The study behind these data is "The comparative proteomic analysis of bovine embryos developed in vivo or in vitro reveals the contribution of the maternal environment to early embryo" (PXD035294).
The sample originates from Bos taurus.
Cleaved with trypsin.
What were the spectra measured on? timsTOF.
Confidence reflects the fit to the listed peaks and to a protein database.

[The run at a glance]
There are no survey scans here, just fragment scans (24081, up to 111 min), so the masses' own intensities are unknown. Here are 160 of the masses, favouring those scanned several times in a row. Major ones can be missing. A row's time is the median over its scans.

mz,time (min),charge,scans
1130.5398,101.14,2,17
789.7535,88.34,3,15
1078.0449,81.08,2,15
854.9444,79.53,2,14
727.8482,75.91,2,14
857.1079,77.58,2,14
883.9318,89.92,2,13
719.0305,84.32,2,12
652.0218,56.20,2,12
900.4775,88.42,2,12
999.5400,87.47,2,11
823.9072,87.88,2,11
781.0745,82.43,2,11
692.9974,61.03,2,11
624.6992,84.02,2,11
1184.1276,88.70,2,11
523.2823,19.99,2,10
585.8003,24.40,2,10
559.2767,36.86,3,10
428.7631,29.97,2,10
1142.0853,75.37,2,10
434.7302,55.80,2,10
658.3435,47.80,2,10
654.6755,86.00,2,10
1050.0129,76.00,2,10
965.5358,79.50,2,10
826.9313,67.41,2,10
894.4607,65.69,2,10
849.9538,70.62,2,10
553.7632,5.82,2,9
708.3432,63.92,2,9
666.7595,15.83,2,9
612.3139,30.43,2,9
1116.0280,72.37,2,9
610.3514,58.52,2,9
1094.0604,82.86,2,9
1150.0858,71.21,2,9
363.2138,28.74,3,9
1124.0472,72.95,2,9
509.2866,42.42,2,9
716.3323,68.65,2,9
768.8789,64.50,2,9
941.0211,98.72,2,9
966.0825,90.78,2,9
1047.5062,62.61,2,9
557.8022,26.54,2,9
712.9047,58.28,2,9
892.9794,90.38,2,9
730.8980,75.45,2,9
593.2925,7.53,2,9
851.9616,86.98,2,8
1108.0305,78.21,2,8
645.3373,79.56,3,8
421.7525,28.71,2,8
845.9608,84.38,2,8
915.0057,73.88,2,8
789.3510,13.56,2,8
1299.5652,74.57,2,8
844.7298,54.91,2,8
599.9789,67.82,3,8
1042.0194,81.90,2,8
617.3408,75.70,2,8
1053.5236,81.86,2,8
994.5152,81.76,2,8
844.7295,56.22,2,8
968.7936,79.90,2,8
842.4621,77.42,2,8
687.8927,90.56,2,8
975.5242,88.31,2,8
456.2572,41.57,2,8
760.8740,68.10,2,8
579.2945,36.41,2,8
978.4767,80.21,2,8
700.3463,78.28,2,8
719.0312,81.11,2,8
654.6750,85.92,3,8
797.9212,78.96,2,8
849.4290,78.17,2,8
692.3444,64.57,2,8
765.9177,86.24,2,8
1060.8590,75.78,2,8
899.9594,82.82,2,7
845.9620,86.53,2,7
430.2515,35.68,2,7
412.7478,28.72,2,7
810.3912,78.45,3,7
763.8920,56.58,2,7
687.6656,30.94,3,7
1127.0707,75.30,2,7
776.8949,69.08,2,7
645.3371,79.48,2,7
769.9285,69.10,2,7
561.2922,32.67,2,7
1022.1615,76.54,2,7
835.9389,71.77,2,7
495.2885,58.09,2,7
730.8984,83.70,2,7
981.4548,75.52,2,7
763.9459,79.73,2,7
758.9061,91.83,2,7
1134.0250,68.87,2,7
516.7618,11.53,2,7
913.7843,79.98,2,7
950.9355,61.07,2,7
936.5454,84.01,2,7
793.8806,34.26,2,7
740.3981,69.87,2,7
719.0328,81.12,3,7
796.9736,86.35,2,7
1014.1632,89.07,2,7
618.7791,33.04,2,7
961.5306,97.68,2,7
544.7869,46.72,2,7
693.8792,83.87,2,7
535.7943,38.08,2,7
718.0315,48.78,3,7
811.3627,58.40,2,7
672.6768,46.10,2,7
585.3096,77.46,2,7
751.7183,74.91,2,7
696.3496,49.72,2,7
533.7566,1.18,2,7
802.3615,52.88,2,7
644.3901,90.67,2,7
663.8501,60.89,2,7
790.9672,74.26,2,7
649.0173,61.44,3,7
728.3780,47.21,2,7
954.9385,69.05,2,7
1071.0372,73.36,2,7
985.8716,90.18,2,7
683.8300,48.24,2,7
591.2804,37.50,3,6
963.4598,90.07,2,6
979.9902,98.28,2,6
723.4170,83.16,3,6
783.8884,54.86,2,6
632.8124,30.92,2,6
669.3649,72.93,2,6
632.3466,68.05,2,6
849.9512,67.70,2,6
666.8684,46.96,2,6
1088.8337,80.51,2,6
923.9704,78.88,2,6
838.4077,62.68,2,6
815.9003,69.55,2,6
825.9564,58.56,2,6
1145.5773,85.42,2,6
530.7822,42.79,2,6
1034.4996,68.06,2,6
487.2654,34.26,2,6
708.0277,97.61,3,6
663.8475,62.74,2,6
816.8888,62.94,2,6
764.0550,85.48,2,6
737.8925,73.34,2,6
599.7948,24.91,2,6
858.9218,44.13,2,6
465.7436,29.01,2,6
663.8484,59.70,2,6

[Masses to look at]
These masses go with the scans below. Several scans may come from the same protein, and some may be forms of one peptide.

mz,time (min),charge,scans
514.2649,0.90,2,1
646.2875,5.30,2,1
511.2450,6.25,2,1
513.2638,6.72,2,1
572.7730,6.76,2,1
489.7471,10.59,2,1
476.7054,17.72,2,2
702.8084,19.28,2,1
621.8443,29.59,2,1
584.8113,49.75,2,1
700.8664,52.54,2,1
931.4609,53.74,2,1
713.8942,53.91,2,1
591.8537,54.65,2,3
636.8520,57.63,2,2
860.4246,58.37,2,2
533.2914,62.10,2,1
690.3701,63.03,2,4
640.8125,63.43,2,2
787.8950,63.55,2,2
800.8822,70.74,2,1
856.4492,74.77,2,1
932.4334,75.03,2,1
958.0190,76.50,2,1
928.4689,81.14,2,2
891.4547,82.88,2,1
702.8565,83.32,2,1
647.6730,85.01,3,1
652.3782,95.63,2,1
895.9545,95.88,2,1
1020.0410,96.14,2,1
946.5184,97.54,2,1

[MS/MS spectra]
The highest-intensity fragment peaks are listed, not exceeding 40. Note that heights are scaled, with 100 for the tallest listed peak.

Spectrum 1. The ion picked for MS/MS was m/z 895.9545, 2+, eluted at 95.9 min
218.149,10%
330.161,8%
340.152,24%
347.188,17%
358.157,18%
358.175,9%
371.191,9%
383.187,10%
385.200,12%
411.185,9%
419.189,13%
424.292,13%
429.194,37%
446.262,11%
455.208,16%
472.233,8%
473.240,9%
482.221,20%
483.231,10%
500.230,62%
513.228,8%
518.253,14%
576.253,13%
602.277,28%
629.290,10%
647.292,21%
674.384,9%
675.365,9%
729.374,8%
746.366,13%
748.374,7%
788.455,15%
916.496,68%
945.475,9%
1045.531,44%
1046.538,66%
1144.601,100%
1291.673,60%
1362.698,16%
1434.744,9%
Proposed sequence: EDLAAFVEELEVVEAK (high)
From: DNA topoisomerase 2 (TOP2A, F1MDU7)
Fragment assignments: 218.149 -> y2 +AK, 347.188 -> y3 +E, 446.262 -> y4 +V, 916.496 -> y8, 1045.531 -> y9 +E, 1144.601 -> y10 +V, 1291.673 -> y11 +F, 1362.698 -> y12 +A, 358.157 -> b3 +EDL, 429.194 -> b4 +A, 500.230 -> b5 +A, 647.292 -> b6 +F, 746.366 -> b7 +V, 340.152 -> b3-H2O, 411.185 -> b4-H2O, 482.221 -> b5-H2O, 629.290 -> b6-H2O, 330.161 -> a3, 472.233 -> a5, 371.191 -> int. DLAA

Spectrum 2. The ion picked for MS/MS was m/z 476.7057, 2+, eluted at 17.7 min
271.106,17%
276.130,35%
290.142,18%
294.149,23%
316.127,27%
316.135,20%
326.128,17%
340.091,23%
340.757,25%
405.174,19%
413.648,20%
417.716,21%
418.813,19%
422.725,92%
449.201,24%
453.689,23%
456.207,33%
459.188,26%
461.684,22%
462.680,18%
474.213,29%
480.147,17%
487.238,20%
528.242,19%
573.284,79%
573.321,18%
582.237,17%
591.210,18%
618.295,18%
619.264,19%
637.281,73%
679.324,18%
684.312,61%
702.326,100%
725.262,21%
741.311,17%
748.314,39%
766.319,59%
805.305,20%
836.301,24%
Proposed sequence: WEVDEM[Oxidation]K (fairly high)
From: Calnexin (CANX, A7Z066)
Fragment assignments: 294.149 -> y2 +M[Oxidation]K, 637.281 -> y5 +VDE, 766.319 -> y6 +E, 316.127 -> b2 +WE, 405.174 -> y3-H2O, 573.284 -> y5-CH4SO, 619.264 -> y5-H2O, 702.326 -> y6-CH4SO, 748.314 -> y6-H2O

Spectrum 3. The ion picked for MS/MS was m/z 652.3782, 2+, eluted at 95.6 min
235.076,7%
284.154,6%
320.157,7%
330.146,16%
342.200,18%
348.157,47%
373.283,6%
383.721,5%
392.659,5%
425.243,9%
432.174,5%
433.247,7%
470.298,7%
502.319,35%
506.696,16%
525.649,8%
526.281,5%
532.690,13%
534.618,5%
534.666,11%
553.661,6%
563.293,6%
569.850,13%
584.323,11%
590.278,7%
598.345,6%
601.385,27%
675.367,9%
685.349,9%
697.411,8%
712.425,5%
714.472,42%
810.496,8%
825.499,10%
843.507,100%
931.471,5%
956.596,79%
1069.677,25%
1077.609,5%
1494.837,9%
Proposed sequence: M[Oxidation]SLLELVEILK (high)
From: Unconventional myosin-Ic (MYO1C, Q27966)
Fragment assignments: 373.283 -> y3 +ILK, 502.319 -> y4 +E, 601.385 -> y5 +V, 714.472 -> y6 +L, 843.507 -> y7 +E, 956.596 -> y8 +L, 1069.677 -> y9 +L, 235.076 -> b2 +M[Oxidation]S, 348.157 -> b3 +L, 590.278 -> b5 +LE, 931.471 -> b8 +LVE, 825.499 -> y7-H2O, 569.850 -> y10-H2O++, 330.146 -> b3-H2O, 526.281 -> b5-CH4SO, 685.349 -> b6-H2O, 320.157 -> a3, 342.200 -> int. ELV

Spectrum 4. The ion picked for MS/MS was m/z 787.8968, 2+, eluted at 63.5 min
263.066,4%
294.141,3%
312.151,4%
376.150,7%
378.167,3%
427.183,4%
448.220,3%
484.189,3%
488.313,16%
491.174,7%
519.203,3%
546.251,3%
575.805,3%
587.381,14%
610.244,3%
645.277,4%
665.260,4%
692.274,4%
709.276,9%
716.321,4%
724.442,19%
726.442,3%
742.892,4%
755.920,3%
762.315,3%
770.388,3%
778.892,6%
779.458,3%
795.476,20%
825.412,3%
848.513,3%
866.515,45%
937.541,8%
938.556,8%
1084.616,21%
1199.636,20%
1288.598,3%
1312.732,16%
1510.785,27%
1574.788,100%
Proposed sequence: M[Oxidation]DLDFAAAHVTVLR (high)
From: Leucine rich repeat containing 47 (LRRC47, A0AAA9TA93)
Fragment assignments: 488.313 -> y4, 587.381 -> y5 +V, 724.442 -> y6 +H, 795.476 -> y7 +A, 866.515 -> y8 +A, 937.541 -> y9 +A, 1084.616 -> y10 +F, 1199.636 -> y11 +D, 1312.732 -> y12 +L, 263.066 -> b2 +M[Oxidation]D, 376.150 -> b3 +L, 491.174 -> b4 +D, 709.276 -> b6 +FA, 848.513 -> y8-H2O, 312.151 -> b3-CH4SO, 645.277 -> b6-CH4SO, 716.321 -> b7-CH4SO, 762.315 -> b7-H2O, 778.892 -> precursor-H2O++, 1574.788 -> precursor

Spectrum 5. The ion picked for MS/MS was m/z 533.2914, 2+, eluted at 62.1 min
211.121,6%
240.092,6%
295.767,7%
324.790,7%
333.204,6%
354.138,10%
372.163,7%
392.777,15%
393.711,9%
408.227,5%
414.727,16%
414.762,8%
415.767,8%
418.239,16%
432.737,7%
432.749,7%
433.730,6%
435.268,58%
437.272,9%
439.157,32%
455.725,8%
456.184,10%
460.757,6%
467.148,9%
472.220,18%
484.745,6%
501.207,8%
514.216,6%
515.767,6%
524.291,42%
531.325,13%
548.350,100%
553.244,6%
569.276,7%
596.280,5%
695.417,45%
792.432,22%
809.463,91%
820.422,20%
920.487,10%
Proposed sequence: QQNFLFLR (high)
From: tRNA methyltransferase 10 homolog C (TRMT10C, Q2KI45)
Fragment assignments: 435.268 -> y3 +FLR, 548.350 -> y4 +L, 695.417 -> y5 +F, 809.463 -> y6 +N, 418.239 -> y3-NH3, 531.325 -> y4-NH3, 792.432 -> y6-NH3, 920.487 -> y7-NH3, 460.757 -> y7-NH3++, 354.138 -> b3-NH3, 501.207 -> b4-NH3, 524.291 -> precursor-H2O++, 408.227 -> int. FLF

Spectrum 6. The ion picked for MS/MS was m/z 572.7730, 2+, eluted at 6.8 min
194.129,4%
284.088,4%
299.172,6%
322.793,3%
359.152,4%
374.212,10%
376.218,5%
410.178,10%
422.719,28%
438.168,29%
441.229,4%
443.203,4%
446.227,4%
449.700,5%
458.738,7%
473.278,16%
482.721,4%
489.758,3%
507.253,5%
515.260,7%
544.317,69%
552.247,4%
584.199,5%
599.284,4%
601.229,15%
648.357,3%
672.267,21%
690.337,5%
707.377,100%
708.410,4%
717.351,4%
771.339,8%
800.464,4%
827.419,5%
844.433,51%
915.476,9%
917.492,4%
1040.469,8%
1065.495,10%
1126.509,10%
Proposed sequence: DNAHYAVQAR (high)
From: Nucleolar GTP-binding protein 1 (GTPBP4, A0AAA9T915)
Fragment assignments: 374.212 -> y3 +QAR, 473.278 -> y4 +V, 544.317 -> y5 +A, 707.377 -> y6 +Y, 844.433 -> y7 +H, 422.719 -> y7++, 915.476 -> y8 +A, 515.260 -> y9++ +N, 438.168 -> b4, 601.229 -> b5 +Y, 672.267 -> b6 +A, 771.339 -> b7 +V, 284.088 -> b3-NH3, 584.199 -> b5-NH3

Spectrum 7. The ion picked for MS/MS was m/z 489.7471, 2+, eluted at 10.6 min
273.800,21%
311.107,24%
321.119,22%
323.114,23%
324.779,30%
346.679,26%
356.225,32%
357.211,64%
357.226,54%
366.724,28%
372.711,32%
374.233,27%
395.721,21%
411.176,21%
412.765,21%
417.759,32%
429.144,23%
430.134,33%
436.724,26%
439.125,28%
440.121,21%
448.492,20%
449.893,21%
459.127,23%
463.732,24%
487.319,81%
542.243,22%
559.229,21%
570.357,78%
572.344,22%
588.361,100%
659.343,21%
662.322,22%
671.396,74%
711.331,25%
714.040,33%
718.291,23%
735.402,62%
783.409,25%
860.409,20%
Proposed sequence: ENM[Oxidation]TLQVK (high)
From: DNA topoisomerase 2 (TOP2A, F1MDU7)
Fragment assignments: 374.233 -> y3 +QVK, 487.319 -> y4 +L, 588.361 -> y5 +T, 735.402 -> y6 +M[Oxidation], 357.211 -> y3-NH3, 570.357 -> y5-H2O

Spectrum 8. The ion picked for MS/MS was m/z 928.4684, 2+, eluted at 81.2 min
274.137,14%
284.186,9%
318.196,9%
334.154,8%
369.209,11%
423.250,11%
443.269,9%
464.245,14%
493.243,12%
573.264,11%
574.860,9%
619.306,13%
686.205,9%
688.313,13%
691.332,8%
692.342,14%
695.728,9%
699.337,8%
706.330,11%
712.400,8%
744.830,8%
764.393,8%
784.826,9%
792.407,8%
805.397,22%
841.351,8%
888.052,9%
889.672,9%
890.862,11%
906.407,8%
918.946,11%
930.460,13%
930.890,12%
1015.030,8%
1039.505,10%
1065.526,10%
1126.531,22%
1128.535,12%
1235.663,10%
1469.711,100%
Proposed sequence: SVSLPVFSSFVSSQGEAK (fairly high)
From: Ribosomal L1 domain-containing protein 1 (RSL1D1, A4FV97)
Fragment assignments: 706.330 -> y7, 805.397 -> y8 +V, 1039.505 -> y10 +SF, 1126.531 -> y11 +S, 1469.711 -> y14 +PVF, 274.137 -> b3 +SVS, 688.313 -> y7-H2O, 369.209 -> b4-H2O, 712.400 -> b7-H2O

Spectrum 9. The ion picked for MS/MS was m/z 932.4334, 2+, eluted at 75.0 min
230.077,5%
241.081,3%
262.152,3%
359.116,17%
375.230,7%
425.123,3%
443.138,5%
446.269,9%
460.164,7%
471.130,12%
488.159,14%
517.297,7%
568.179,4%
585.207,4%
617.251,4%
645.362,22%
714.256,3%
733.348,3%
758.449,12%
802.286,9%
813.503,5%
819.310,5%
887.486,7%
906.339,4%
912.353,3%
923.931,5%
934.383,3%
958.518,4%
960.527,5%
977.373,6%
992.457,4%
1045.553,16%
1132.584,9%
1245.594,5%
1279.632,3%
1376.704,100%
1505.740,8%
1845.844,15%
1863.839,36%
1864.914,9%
Proposed sequence: DNEEPFSSAEIQAALSR (high)
From: DNA replication licensing factor MCM3 (MCM3, A4FUD9)
Fragment assignments: 262.152 -> y2 +SR, 375.230 -> y3 +L, 446.269 -> y4 +A, 517.297 -> y5 +A, 645.362 -> y6 +Q, 758.449 -> y7 +I, 887.486 -> y8 +E, 958.518 -> y9 +A, 1045.553 -> y10 +S, 1132.584 -> y11 +S, 1279.632 -> y12 +F, 1376.704 -> y13 +P, 1505.740 -> y14 +E, 230.077 -> b2 +DN, 359.116 -> b3 +E, 488.159 -> b4 +E, 585.207 -> b5 +P, 819.310 -> b7 +FS, 906.339 -> b8 +S, 977.373 -> b9 +A, 471.130 -> b4-NH3, 568.179 -> b5-NH3, 714.256 -> b6-H2O, 802.286 -> b7-NH3, 460.164 -> a4, 923.931 -> precursor-NH3++

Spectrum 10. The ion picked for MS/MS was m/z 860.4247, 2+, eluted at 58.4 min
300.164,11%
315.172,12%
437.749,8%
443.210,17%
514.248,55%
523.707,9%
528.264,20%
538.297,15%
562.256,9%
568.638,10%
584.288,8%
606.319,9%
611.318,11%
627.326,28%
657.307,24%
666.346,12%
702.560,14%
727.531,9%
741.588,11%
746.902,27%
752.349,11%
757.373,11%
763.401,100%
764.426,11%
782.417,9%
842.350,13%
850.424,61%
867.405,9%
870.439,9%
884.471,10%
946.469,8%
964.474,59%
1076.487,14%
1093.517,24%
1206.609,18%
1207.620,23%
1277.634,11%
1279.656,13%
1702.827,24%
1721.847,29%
Proposed sequence: VDVEALENSPGATYVR (fairly high)
From: Signal recognition particle subunit SRP72 (SRP72, E1BB38)
Fragment assignments: 538.297 -> y4, 666.346 -> y6 +GA, 763.401 -> y7 +P, 850.424 -> y8 +S, 964.474 -> y9 +N, 1093.517 -> y10 +E, 1206.609 -> y11 +L, 1277.634 -> y12 +A, 443.210 -> b4, 514.248 -> b5 +A, 627.326 -> b6 +L, 946.469 -> y9-H2O, 1076.487 -> y10-NH3, 1207.620 -> y11 isotope

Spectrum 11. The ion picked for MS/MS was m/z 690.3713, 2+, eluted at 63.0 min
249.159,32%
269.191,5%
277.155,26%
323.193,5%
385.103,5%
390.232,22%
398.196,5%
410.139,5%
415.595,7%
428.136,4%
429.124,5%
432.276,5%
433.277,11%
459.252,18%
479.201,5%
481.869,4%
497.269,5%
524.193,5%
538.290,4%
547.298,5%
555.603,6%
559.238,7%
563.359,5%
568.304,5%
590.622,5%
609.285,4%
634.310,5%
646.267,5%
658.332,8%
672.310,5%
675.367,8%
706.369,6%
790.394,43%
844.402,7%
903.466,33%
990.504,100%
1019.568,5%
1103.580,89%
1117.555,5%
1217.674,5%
Proposed sequence: YIISLDQDSVVK (high)
From: Prostaglandin F2 receptor negative regulator (PTGFRN, F1MT41)
Fragment assignments: 432.276 -> y4, 547.298 -> y5 +D, 675.367 -> y6 +Q, 790.394 -> y7 +D, 903.466 -> y8 +L, 990.504 -> y9 +S, 1103.580 -> y10 +I, 277.155 -> b2 +YI, 390.232 -> b3 +I, 658.332 -> y6-NH3, 459.252 -> b4-H2O, 1117.555 -> b10-NH3, 249.159 -> a2

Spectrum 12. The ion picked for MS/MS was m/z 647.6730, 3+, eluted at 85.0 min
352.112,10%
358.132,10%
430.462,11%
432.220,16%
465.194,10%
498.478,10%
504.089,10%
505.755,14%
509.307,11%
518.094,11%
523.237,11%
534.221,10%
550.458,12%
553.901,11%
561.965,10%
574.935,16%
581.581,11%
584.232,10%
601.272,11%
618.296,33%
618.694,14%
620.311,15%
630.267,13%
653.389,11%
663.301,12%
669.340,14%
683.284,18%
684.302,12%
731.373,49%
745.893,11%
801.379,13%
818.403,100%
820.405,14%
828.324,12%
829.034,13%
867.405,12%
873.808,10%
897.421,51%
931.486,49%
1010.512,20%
Proposed sequence: ITIDPENNLISIWNNGK (fairly high)
From: DNA topoisomerase 2 (TOP2A, F1MDU7)
Fragment assignments: 432.220 -> y4, 618.296 -> y5 +W, 731.373 -> y6 +I, 818.403 -> y7 +S, 931.486 -> y8 +I, 669.340 -> b6, 897.421 -> b8 +NN, 1010.512 -> b9 +L, 601.272 -> y5-NH3, 801.379 -> y7-NH3, 358.132 -> int. ENN

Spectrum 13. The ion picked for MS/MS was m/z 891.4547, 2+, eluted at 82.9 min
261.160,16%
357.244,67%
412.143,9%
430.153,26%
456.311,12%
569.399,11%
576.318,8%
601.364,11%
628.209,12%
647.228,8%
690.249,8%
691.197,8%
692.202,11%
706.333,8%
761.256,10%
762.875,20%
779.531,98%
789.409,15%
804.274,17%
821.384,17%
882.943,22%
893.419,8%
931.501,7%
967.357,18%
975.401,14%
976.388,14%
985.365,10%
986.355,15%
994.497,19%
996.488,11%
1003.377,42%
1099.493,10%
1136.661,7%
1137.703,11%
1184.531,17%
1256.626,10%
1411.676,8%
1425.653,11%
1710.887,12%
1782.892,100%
Proposed sequence: AQDDSEDEIPLLVPLK (fairly high)
From: Ribosomal L1 domain-containing protein 1 (RSL1D1, A4FV97)
Fragment assignments: 357.244 -> y3 +PLK, 456.311 -> y4 +V, 569.399 -> y5 +L, 779.531 -> y7 +PL, 1136.661 -> y10 +DEI, 1710.887 -> y15, 430.153 -> b4, 761.256 -> b7 +SED, 1003.377 -> b9 +EI, 1425.653 -> b13, 412.143 -> b4-H2O, 628.209 -> b6-H2O, 985.365 -> b9-H2O, 986.355 -> b9-NH3, 882.943 -> precursor-NH3++

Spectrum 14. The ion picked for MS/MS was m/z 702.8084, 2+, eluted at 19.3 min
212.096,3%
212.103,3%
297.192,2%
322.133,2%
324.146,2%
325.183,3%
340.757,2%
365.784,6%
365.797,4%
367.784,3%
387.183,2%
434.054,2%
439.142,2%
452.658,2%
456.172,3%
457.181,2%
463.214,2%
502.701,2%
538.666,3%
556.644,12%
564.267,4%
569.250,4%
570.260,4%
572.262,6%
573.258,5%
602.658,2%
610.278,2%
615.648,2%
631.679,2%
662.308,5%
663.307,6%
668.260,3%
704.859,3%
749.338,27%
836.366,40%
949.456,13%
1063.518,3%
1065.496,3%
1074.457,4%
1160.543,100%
Proposed sequence: DEPNLSSEQTER (high)
From: Ribosomal L1 domain-containing protein 1 (RSL1D1, A4FV97)
Fragment assignments: 662.308 -> y5, 749.338 -> y6 +S, 836.366 -> y7 +S, 949.456 -> y8 +L, 1063.518 -> y9 +N, 1160.543 -> y10 +P, 456.172 -> b4, 569.250 -> b5 +L, 572.262 -> y10-NH3++, 439.142 -> b4-NH3, 212.103 -> int. PN, 325.183 -> int. PNL

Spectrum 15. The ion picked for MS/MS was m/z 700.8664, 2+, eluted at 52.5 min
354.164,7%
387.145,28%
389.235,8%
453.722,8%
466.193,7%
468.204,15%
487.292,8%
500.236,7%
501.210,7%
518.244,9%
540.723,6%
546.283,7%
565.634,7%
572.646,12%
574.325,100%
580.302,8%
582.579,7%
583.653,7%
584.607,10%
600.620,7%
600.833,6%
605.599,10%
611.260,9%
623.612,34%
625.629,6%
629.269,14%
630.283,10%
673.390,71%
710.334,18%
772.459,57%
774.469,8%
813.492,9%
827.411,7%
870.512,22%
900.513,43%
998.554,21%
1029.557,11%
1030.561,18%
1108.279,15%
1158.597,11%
Proposed sequence: ELEEQVVSVVNR (high)
From: Trafficking protein particle complex subunit 8 (TRAPPC8, A0A3Q1N5L8)
Fragment assignments: 487.292 -> y4, 574.325 -> y5 +S, 673.390 -> y6 +V, 772.459 -> y7 +V, 900.513 -> y8 +Q, 1029.557 -> y9 +E, 1158.597 -> y10 +E, 501.210 -> b4, 629.269 -> b5 +Q, 827.411 -> b7 +VV, 354.164 -> b3-H2O, 611.260 -> b5-H2O, 710.334 -> b6-H2O, 387.145 -> int. EEQ

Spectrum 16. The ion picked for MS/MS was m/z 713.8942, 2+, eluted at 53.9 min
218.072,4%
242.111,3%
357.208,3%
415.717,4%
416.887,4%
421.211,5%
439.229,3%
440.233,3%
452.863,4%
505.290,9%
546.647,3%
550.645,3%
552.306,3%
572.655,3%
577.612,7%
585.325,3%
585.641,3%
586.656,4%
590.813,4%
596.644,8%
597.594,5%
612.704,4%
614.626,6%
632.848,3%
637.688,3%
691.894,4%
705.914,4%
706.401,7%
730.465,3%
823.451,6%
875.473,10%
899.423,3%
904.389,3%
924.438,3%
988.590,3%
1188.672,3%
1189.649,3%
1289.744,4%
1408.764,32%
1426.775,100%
Proposed sequence: HTLSIGDVVTGTVK (fairly high)
From: Protein RRP5 homolog (PDCD11, G5E5C4)
Fragment assignments: 505.290 -> y5, 875.473 -> y9, 1188.672 -> y12 +LSI, 1289.744 -> y13 +T, 439.229 -> b4, 552.306 -> b5 +I, 421.211 -> b4-H2O, 1426.775 -> precursor

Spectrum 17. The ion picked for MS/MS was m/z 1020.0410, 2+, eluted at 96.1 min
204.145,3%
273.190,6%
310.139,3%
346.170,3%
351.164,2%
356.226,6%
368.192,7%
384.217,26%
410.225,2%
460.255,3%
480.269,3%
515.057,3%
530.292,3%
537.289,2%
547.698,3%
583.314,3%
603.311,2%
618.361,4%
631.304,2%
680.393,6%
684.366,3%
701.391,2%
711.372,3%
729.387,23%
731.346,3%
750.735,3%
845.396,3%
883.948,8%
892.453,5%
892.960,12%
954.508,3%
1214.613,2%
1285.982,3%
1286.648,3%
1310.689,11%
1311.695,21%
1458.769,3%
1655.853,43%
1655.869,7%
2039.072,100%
Proposed sequence: LAAQPTFPEGSLFSLLYGK (low)
From: Armadillo repeat containing 10 (ARMC10, A0ABI0NM64), if the peptide is right
Fragment assignments: 480.269 -> y4, 680.393 -> y6 +SL, 1310.689 -> y12, 1655.869 -> y15 +PTF, 892.453 -> y16++ +Q, 384.217 -> b4, 729.387 -> b7 +PTF, 883.948 -> y16-NH3++, 954.508 -> y18-H2O++, 711.372 -> b7-H2O, 356.226 -> a4, 701.391 -> a7, 2039.072 -> precursor, 346.170 -> int. PTF, 368.192 -> int. AAQP, 631.304 -> int. PEGSLF

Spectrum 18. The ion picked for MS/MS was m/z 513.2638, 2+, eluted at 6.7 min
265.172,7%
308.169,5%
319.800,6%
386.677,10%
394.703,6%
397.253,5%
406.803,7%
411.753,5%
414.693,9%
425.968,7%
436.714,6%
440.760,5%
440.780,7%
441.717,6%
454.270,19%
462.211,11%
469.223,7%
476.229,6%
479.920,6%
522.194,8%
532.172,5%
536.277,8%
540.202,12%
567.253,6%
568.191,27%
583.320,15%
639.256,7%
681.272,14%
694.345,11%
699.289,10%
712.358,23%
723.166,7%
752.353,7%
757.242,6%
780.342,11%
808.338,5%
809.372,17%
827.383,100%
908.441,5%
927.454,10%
Proposed sequence: VVDEEGHLK (high)
From: Leucine rich repeat containing 47 (LRRC47, A0AAA9TA93)
Fragment assignments: 397.253 -> y3 +HLK, 454.270 -> y4 +G, 583.320 -> y5 +E, 712.358 -> y6 +E, 827.383 -> y7 +D, 694.345 -> y6-H2O, 809.372 -> y7-H2O, 908.441 -> y8-H2O, 308.169 -> int. GHL

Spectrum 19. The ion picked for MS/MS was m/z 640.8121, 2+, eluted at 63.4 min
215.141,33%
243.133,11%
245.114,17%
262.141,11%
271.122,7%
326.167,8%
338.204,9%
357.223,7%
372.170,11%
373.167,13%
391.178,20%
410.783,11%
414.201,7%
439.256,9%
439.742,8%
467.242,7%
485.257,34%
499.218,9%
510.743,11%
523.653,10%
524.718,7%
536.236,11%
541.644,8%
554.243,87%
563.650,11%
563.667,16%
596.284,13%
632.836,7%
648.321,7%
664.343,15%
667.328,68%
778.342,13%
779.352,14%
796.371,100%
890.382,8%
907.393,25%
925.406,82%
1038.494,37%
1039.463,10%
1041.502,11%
Proposed sequence: ELLEELYEDK (high)
From: Kinesin-like protein KIF20A (KIF20A, Q29RT6)
Fragment assignments: 262.141 -> y2 +DK, 391.178 -> y3 +E, 554.243 -> y4 +Y, 667.328 -> y5 +L, 796.371 -> y6 +E, 925.406 -> y7 +E, 1038.494 -> y8 +L, 243.133 -> b2 +EL, 485.257 -> b4 +LE, 245.114 -> y2-NH3, 373.167 -> y3-H2O, 536.236 -> y4-H2O, 779.352 -> y6-NH3, 907.393 -> y7-H2O, 510.743 -> y8-H2O++, 338.204 -> b3-H2O, 467.242 -> b4-H2O, 596.284 -> b5-H2O, 215.141 -> a2

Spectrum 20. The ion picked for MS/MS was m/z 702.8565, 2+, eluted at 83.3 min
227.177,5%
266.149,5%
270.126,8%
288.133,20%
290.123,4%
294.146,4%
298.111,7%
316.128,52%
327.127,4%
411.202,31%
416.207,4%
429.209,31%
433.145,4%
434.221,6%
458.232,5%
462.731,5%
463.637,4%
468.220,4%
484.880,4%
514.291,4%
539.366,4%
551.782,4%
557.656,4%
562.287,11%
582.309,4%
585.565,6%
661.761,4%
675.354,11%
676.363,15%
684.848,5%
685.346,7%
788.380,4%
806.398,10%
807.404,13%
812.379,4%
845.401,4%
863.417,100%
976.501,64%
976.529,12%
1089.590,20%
Proposed sequence: EWLLGMLGAESAK (high)
From: DNA topoisomerase 2 (TOP2A, F1MDU7)
Fragment assignments: 434.221 -> y4, 562.287 -> y6 +GA, 675.354 -> y7 +L, 806.398 -> y8 +M, 863.417 -> y9 +G, 976.501 -> y10 +L, 1089.590 -> y11 +L, 316.128 -> b2 +EW, 429.209 -> b3 +L, 416.207 -> y4-H2O, 788.380 -> y8-H2O, 845.401 -> y9-H2O, 298.111 -> b2-H2O, 411.202 -> b3-H2O, 288.133 -> a2

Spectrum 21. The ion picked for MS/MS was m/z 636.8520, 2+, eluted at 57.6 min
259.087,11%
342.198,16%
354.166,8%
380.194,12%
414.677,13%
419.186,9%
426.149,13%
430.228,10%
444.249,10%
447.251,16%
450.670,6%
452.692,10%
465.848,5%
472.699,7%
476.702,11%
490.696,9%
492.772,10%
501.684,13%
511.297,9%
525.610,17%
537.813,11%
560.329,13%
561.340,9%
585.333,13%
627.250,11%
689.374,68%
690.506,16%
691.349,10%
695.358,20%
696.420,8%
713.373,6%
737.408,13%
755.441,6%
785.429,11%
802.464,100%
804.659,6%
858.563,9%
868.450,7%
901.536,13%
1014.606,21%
Proposed sequence: EELVLELQTAK (high)
From: Kinesin family member 4A (KIF4A, A0A3Q1LNN6)
Fragment assignments: 447.251 -> y4, 560.329 -> y5 +L, 689.374 -> y6 +E, 802.464 -> y7 +L, 901.536 -> y8 +V, 1014.606 -> y9 +L, 259.087 -> b2 +EE, 713.373 -> b6, 430.228 -> y4-NH3, 785.429 -> y7-NH3, 354.166 -> b3-H2O, 695.358 -> b6-H2O, 342.198 -> int. ELV

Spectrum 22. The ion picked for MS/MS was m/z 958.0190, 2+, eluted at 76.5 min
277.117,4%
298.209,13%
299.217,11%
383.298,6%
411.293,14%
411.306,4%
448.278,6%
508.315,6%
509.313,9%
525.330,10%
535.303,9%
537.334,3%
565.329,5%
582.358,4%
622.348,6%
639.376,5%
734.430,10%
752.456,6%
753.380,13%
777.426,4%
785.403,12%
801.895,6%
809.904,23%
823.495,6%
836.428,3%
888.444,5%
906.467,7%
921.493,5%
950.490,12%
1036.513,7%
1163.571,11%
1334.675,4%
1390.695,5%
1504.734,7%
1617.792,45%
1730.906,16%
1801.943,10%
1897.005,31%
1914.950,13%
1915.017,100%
Proposed sequence: LALLNGGLQEEELSTSLK (high)
From: Kinesin-like protein KIF20A (KIF20A, Q29RT6)
Fragment assignments: 448.278 -> y4, 535.303 -> y5 +S, 777.426 -> y7 +EL, 906.467 -> y8 +E, 1163.571 -> y10 +QE, 1390.695 -> y13 +GGL, 1504.734 -> y14 +N, 1617.792 -> y15 +L, 1730.906 -> y16 +L, 1801.943 -> y17 +A, 298.209 -> b3 +LAL, 411.293 -> b4 +L, 525.330 -> b5 +N, 582.358 -> b6 +G, 639.376 -> b7 +G, 752.456 -> b8 +L, 888.444 -> y8-H2O, 508.315 -> b5-NH3, 565.329 -> b6-NH3, 622.348 -> b7-NH3, 383.298 -> a4, 1915.017 -> precursor

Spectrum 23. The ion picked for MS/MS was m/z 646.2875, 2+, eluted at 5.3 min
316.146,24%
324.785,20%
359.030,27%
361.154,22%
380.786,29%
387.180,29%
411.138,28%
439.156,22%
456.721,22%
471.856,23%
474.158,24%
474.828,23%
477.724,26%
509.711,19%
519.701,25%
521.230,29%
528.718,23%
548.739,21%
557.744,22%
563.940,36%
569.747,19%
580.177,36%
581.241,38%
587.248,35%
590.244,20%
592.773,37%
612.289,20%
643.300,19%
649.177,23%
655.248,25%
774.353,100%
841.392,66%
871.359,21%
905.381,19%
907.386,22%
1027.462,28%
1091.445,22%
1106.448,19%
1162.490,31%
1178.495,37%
Proposed sequence: ISDAMNM[Oxidation]GHTAK (fairly high)
From: Ubiquinone biosynthesis protein COQ9, mitochondrial (COQ9, Q2NL34)
Fragment assignments: 774.353 -> y7, 905.381 -> y8 +M, 1091.445 -> y10 +DA, 1178.495 -> y11 +S, 316.146 -> b3 +ISD, 387.180 -> b4 +A, 841.392 -> y8-CH4SO, 581.241 -> y11-NH3++, 528.718 -> b10-H2O++

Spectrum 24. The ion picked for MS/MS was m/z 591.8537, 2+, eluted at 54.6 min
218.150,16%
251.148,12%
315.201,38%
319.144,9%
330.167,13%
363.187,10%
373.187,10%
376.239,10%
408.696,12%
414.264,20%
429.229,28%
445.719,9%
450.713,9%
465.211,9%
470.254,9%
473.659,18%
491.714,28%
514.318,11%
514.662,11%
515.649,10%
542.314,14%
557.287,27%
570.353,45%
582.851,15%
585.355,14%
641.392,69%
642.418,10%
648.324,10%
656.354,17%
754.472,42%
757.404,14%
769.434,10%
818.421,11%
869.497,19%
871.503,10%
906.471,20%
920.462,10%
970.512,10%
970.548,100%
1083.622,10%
Proposed sequence: VITDIAGVVPAK (high)
From: Replication factor C subunit 4 (RFC4, A0A3Q1M190)
Fragment assignments: 218.150 -> y2 +AK, 315.201 -> y3 +P, 414.264 -> y4 +V, 570.353 -> y6 +GV, 641.392 -> y7 +A, 754.472 -> y8 +I, 869.497 -> y9 +D, 970.548 -> y10 +T, 1083.622 -> y11 +I, 429.229 -> b4, 542.314 -> b5 +I, 769.434 -> b8 +AGV, 514.318 -> a5, 582.851 -> precursor-H2O++

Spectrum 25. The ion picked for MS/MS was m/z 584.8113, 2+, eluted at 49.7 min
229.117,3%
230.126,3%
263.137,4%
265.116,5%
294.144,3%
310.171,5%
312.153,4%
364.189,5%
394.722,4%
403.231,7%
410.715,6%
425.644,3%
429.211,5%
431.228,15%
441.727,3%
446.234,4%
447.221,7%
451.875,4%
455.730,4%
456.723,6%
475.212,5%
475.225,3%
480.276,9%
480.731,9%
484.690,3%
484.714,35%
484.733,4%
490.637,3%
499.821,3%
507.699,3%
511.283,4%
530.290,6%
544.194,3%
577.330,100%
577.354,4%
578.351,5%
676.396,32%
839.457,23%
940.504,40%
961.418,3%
Proposed sequence: EVTYVPGLYK (high)
From: DNA topoisomerase 2 (TOP2A, F1MDU7)
Fragment assignments: 310.171 -> y2 +YK, 480.276 -> y4 +GL, 577.330 -> y5 +P, 676.396 -> y6 +V, 839.457 -> y7 +Y, 940.504 -> y8 +T, 229.117 -> b2 +EV, 511.283 -> y9-H2O++, 312.153 -> b3-H2O, 475.212 -> b4-H2O, 263.137 -> int. YV, 265.116 -> int. TY, 431.228 -> int. PGLY

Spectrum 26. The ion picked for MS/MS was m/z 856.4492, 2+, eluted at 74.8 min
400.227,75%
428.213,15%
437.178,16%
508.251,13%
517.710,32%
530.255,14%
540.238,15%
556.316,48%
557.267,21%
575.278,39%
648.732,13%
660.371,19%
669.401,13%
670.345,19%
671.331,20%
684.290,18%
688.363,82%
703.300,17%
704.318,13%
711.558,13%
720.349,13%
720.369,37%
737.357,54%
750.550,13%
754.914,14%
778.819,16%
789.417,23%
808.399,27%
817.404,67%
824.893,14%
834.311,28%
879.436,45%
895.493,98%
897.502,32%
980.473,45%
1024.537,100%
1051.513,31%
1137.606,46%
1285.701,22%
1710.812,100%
Proposed sequence: GEQLFLEPELGVPQR (high)
From: Sphingomyelin phosphodiesterase 4 (SMPD4, F1MBU2)
Fragment assignments: 400.227 -> y3 +PQR, 556.316 -> y5 +GV, 669.401 -> y6 +L, 895.493 -> y8 +PE, 1024.537 -> y9 +E, 428.213 -> b4, 575.278 -> b5 +F, 688.363 -> b6 +L, 817.404 -> b7 +E, 557.267 -> b5-H2O, 670.345 -> b6-H2O, 671.331 -> b6-NH3, 660.371 -> a6

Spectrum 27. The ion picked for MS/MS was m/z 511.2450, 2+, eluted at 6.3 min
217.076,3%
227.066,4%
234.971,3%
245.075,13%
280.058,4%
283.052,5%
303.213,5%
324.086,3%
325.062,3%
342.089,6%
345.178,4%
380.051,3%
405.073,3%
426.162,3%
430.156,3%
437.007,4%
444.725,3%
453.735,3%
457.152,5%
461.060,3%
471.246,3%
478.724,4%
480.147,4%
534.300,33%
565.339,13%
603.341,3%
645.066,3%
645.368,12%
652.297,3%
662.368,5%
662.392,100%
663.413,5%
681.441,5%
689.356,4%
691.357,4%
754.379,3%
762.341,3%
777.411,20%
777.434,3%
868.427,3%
Proposed sequence: DEDPYVRK (high)
From: AP-1 complex subunit beta-1 (AP2B1, Q08DS7)
Fragment assignments: 303.213 -> y2 +RK, 565.339 -> y4 +YV, 662.392 -> y5 +P, 777.434 -> y6 +D, 453.735 -> y7++ +E, 245.075 -> b2 +DE, 457.152 -> b4 +DP, 645.368 -> y5-NH3, 444.725 -> y7-H2O++, 227.066 -> b2-H2O, 342.089 -> b3-H2O, 217.076 -> a2

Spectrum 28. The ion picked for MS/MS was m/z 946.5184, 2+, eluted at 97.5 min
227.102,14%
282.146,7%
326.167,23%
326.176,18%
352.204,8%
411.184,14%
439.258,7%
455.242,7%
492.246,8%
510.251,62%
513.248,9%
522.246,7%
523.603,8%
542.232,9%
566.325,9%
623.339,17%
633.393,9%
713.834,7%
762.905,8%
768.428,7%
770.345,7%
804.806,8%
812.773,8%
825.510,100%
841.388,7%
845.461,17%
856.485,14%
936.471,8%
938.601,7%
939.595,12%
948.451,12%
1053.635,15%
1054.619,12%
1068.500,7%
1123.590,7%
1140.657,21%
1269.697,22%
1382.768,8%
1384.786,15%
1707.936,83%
Proposed sequence: [Acetyl]-AAPEVLESDLPNAVALLK (high)
From: Neuroguidin (NGDN, Q2KII6)
Fragment assignments: 825.510 -> y8, 938.601 -> y9 +L, 1053.635 -> y10 +D, 1140.657 -> y11 +S, 1269.697 -> y12 +E, 1382.768 -> y13 +L, 1707.936 -> y16 +PEV, 282.146 -> b3 +[Acetyl]-AAP, 411.184 -> b4 +E, 510.251 -> b5 +V, 623.339 -> b6 +L, 845.461 -> y16-H2O++, 492.246 -> b5-H2O, 227.102 -> int. PE, 326.167 -> int. PEV, 566.325 -> int. PNAVAL

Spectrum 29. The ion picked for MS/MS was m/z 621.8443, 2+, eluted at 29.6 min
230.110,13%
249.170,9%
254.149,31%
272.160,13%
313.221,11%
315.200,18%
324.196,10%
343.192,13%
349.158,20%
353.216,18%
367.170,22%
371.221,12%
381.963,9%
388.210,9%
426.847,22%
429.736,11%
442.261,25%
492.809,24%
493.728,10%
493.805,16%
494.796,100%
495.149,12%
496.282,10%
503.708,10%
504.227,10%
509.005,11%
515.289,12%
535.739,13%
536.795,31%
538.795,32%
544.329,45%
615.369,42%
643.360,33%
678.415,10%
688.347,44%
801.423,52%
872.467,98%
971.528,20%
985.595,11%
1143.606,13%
Proposed sequence: TVAVASAQRSPR (fairly high)
From: Voltage-dependent L-type calcium channel subunit alpha (CACNA1F, E1B9S9)
Fragment assignments: 643.360 -> y5, 801.423 -> y7 +SA, 872.467 -> y8 +A, 272.160 -> b3 +TVA, 442.261 -> b5 +VA, 971.528 -> b10, 254.149 -> b3-H2O, 353.216 -> b4-H2O, 230.110 -> int. ASA

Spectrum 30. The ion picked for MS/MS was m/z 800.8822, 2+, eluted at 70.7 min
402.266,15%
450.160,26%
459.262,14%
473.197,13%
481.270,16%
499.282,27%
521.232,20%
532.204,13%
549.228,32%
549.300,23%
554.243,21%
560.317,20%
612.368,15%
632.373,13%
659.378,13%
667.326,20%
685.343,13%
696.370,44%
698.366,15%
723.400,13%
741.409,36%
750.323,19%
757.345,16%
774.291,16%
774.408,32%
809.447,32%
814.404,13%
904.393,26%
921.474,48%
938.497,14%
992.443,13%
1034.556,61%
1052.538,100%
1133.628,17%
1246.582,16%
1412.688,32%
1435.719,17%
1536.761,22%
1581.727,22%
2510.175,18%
Proposed sequence: TSM[Oxidation]NVNEIFM[Oxidation]AIAK (high)
From: Ras-related protein Rab-5A (RAB5A, Q0IIG7)
Fragment assignments: 402.266 -> y4, 549.300 -> y5 +M[Oxidation], 696.370 -> y6 +F, 809.447 -> y7 +I, 938.497 -> y8 +E, 1052.538 -> y9 +N, 1412.688 -> y12 +M[Oxidation]NV, 450.160 -> b4, 549.228 -> b5 +V, 632.373 -> y6-CH4SO, 921.474 -> y8-NH3, 1435.719 -> y13-CH4SO, 532.204 -> b5-NH3, 774.291 -> b7-H2O, 521.232 -> a5

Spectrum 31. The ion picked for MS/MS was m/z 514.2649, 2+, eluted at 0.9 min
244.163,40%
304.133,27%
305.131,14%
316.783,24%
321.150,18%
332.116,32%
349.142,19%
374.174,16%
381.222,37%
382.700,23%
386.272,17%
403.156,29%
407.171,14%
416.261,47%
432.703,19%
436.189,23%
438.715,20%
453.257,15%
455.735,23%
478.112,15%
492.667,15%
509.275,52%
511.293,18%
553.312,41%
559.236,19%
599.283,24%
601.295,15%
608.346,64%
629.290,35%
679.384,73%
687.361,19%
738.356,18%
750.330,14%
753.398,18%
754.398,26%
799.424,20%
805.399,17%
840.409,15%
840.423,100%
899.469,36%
Proposed sequence: QGYAVGAHPK (high)
From: Serum amyloid P-component (APCS, Q3T004)
Fragment assignments: 244.163 -> y2 +PK, 381.222 -> y3 +H, 509.275 -> y5 +GA, 608.346 -> y6 +V, 679.384 -> y7 +A, 899.469 -> y9 +GY, 349.142 -> b3 +QGY, 332.116 -> b3-NH3, 403.156 -> b4-NH3, 559.236 -> b6-NH3, 629.290 -> b7-H2O, 432.703 -> b9-NH3++, 321.150 -> a3

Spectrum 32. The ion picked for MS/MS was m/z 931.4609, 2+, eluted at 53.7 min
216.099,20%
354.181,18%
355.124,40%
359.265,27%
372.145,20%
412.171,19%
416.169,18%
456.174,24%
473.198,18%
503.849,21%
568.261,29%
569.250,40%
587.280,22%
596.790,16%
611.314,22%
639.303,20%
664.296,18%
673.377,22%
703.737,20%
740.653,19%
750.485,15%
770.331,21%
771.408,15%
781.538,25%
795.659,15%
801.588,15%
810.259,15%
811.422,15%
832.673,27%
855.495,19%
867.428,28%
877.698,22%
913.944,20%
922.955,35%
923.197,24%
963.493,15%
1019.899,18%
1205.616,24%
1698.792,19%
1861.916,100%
Proposed sequence: QDQTLAELQNNM[Oxidation]TLVK (fairly high)
From: Kinesin-like protein KIF20A (KIF20A, Q29RT6)
Fragment assignments: 359.265 -> y3 +LVK, 963.493 -> y8, 1205.616 -> y10 +EL, 867.428 -> y15++, 372.145 -> b3 +QDQ, 473.198 -> b4 +T, 355.124 -> b3-NH3, 456.174 -> b4-NH3, 569.250 -> b5-NH3, 639.303 -> b6-H2O, 1698.792 -> b15-NH3, 216.099 -> a2, 922.955 -> precursor-NH3++, 1861.916 -> precursor

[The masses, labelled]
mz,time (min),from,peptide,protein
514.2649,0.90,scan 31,QGYAVGAHPK,APCS
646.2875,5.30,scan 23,ISDAMNM[Oxidation]GHTAK,COQ9
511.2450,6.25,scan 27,DEDPYVRK,AP2B1
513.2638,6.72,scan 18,VVDEEGHLK,LRRC47
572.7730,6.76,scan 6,DNAHYAVQAR,GTPBP4
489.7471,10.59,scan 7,ENM[Oxidation]TLQVK,TOP2A
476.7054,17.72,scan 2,WEVDEM[Oxidation]K,CANX
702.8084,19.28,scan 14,DEPNLSSEQTER,RSL1D1
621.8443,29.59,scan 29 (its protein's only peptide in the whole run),TVAVASAQRSPR,CACNA1F (rests on one peptide)
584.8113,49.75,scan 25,EVTYVPGLYK,TOP2A
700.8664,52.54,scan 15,ELEEQVVSVVNR,TRAPPC8
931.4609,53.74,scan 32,QDQTLAELQNNM[Oxidation]TLVK,KIF20A
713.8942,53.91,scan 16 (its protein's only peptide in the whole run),HTLSIGDVVTGTVK,PDCD11 (rests on one peptide)
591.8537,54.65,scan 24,VITDIAGVVPAK,RFC4
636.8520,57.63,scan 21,EELVLELQTAK,KIF4A
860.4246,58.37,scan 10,VDVEALENSPGATYVR,SRP72
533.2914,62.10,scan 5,QQNFLFLR,TRMT10C
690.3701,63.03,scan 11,YIISLDQDSVVK,PTGFRN
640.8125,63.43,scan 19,ELLEELYEDK,KIF20A
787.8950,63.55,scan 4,M[Oxidation]DLDFAAAHVTVLR,LRRC47
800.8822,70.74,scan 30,TSM[Oxidation]NVNEIFM[Oxidation]AIAK,RAB5A
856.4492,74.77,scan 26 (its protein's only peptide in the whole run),GEQLFLEPELGVPQR,SMPD4 (rests on one peptide)
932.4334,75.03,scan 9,DNEEPFSSAEIQAALSR,MCM3
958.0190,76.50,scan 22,LALLNGGLQEEELSTSLK,KIF20A
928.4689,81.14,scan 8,SVSLPVFSSFVSSQGEAK,RSL1D1
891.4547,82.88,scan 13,AQDDSEDEIPLLVPLK,RSL1D1
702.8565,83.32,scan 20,EWLLGMLGAESAK,TOP2A
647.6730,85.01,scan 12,ITIDPENNLISIWNNGK,TOP2A
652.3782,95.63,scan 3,M[Oxidation]SLLELVEILK,MYO1C
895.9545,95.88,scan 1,EDLAAFVEELEVVEAK,TOP2A
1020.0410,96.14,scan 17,LAAQPTFPEGSLFSLLYGK (uncertain),"ARMC10, if the peptide is right"
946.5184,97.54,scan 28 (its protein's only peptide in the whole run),[Acetyl]-AAPEVLESDLPNAVALLK,NGDN (rests on one peptide)

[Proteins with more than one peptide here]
- Scans 1, 7, 12, 20 and 25: 5 peptides of DNA topoisomerase 2 (TOP2A, F1MDU7). These scans cover residues 74-83, 107-123, 379-386, 1035-1047 and 1169-1184 of its 1532 residues.
- Scans 4 and 18: 2 peptides of Leucine rich repeat containing 47 (LRRC47, A0AAA9TA93). These scans cover residues 625-633 and 640-653 of its 653 residues.
- Scans 8, 13 and 14: 3 peptides of Ribosomal L1 domain-containing protein 1 (RSL1D1, A4FV97). These scans cover residues 99-110, 256-273 and 350-365 of its 482 residues.
- Scans 19, 22 and 32: 3 peptides of Kinesin-like protein KIF20A (KIF20A, Q29RT6). These scans cover residues 224-241, 615-624 and 783-798 of its 888 residues.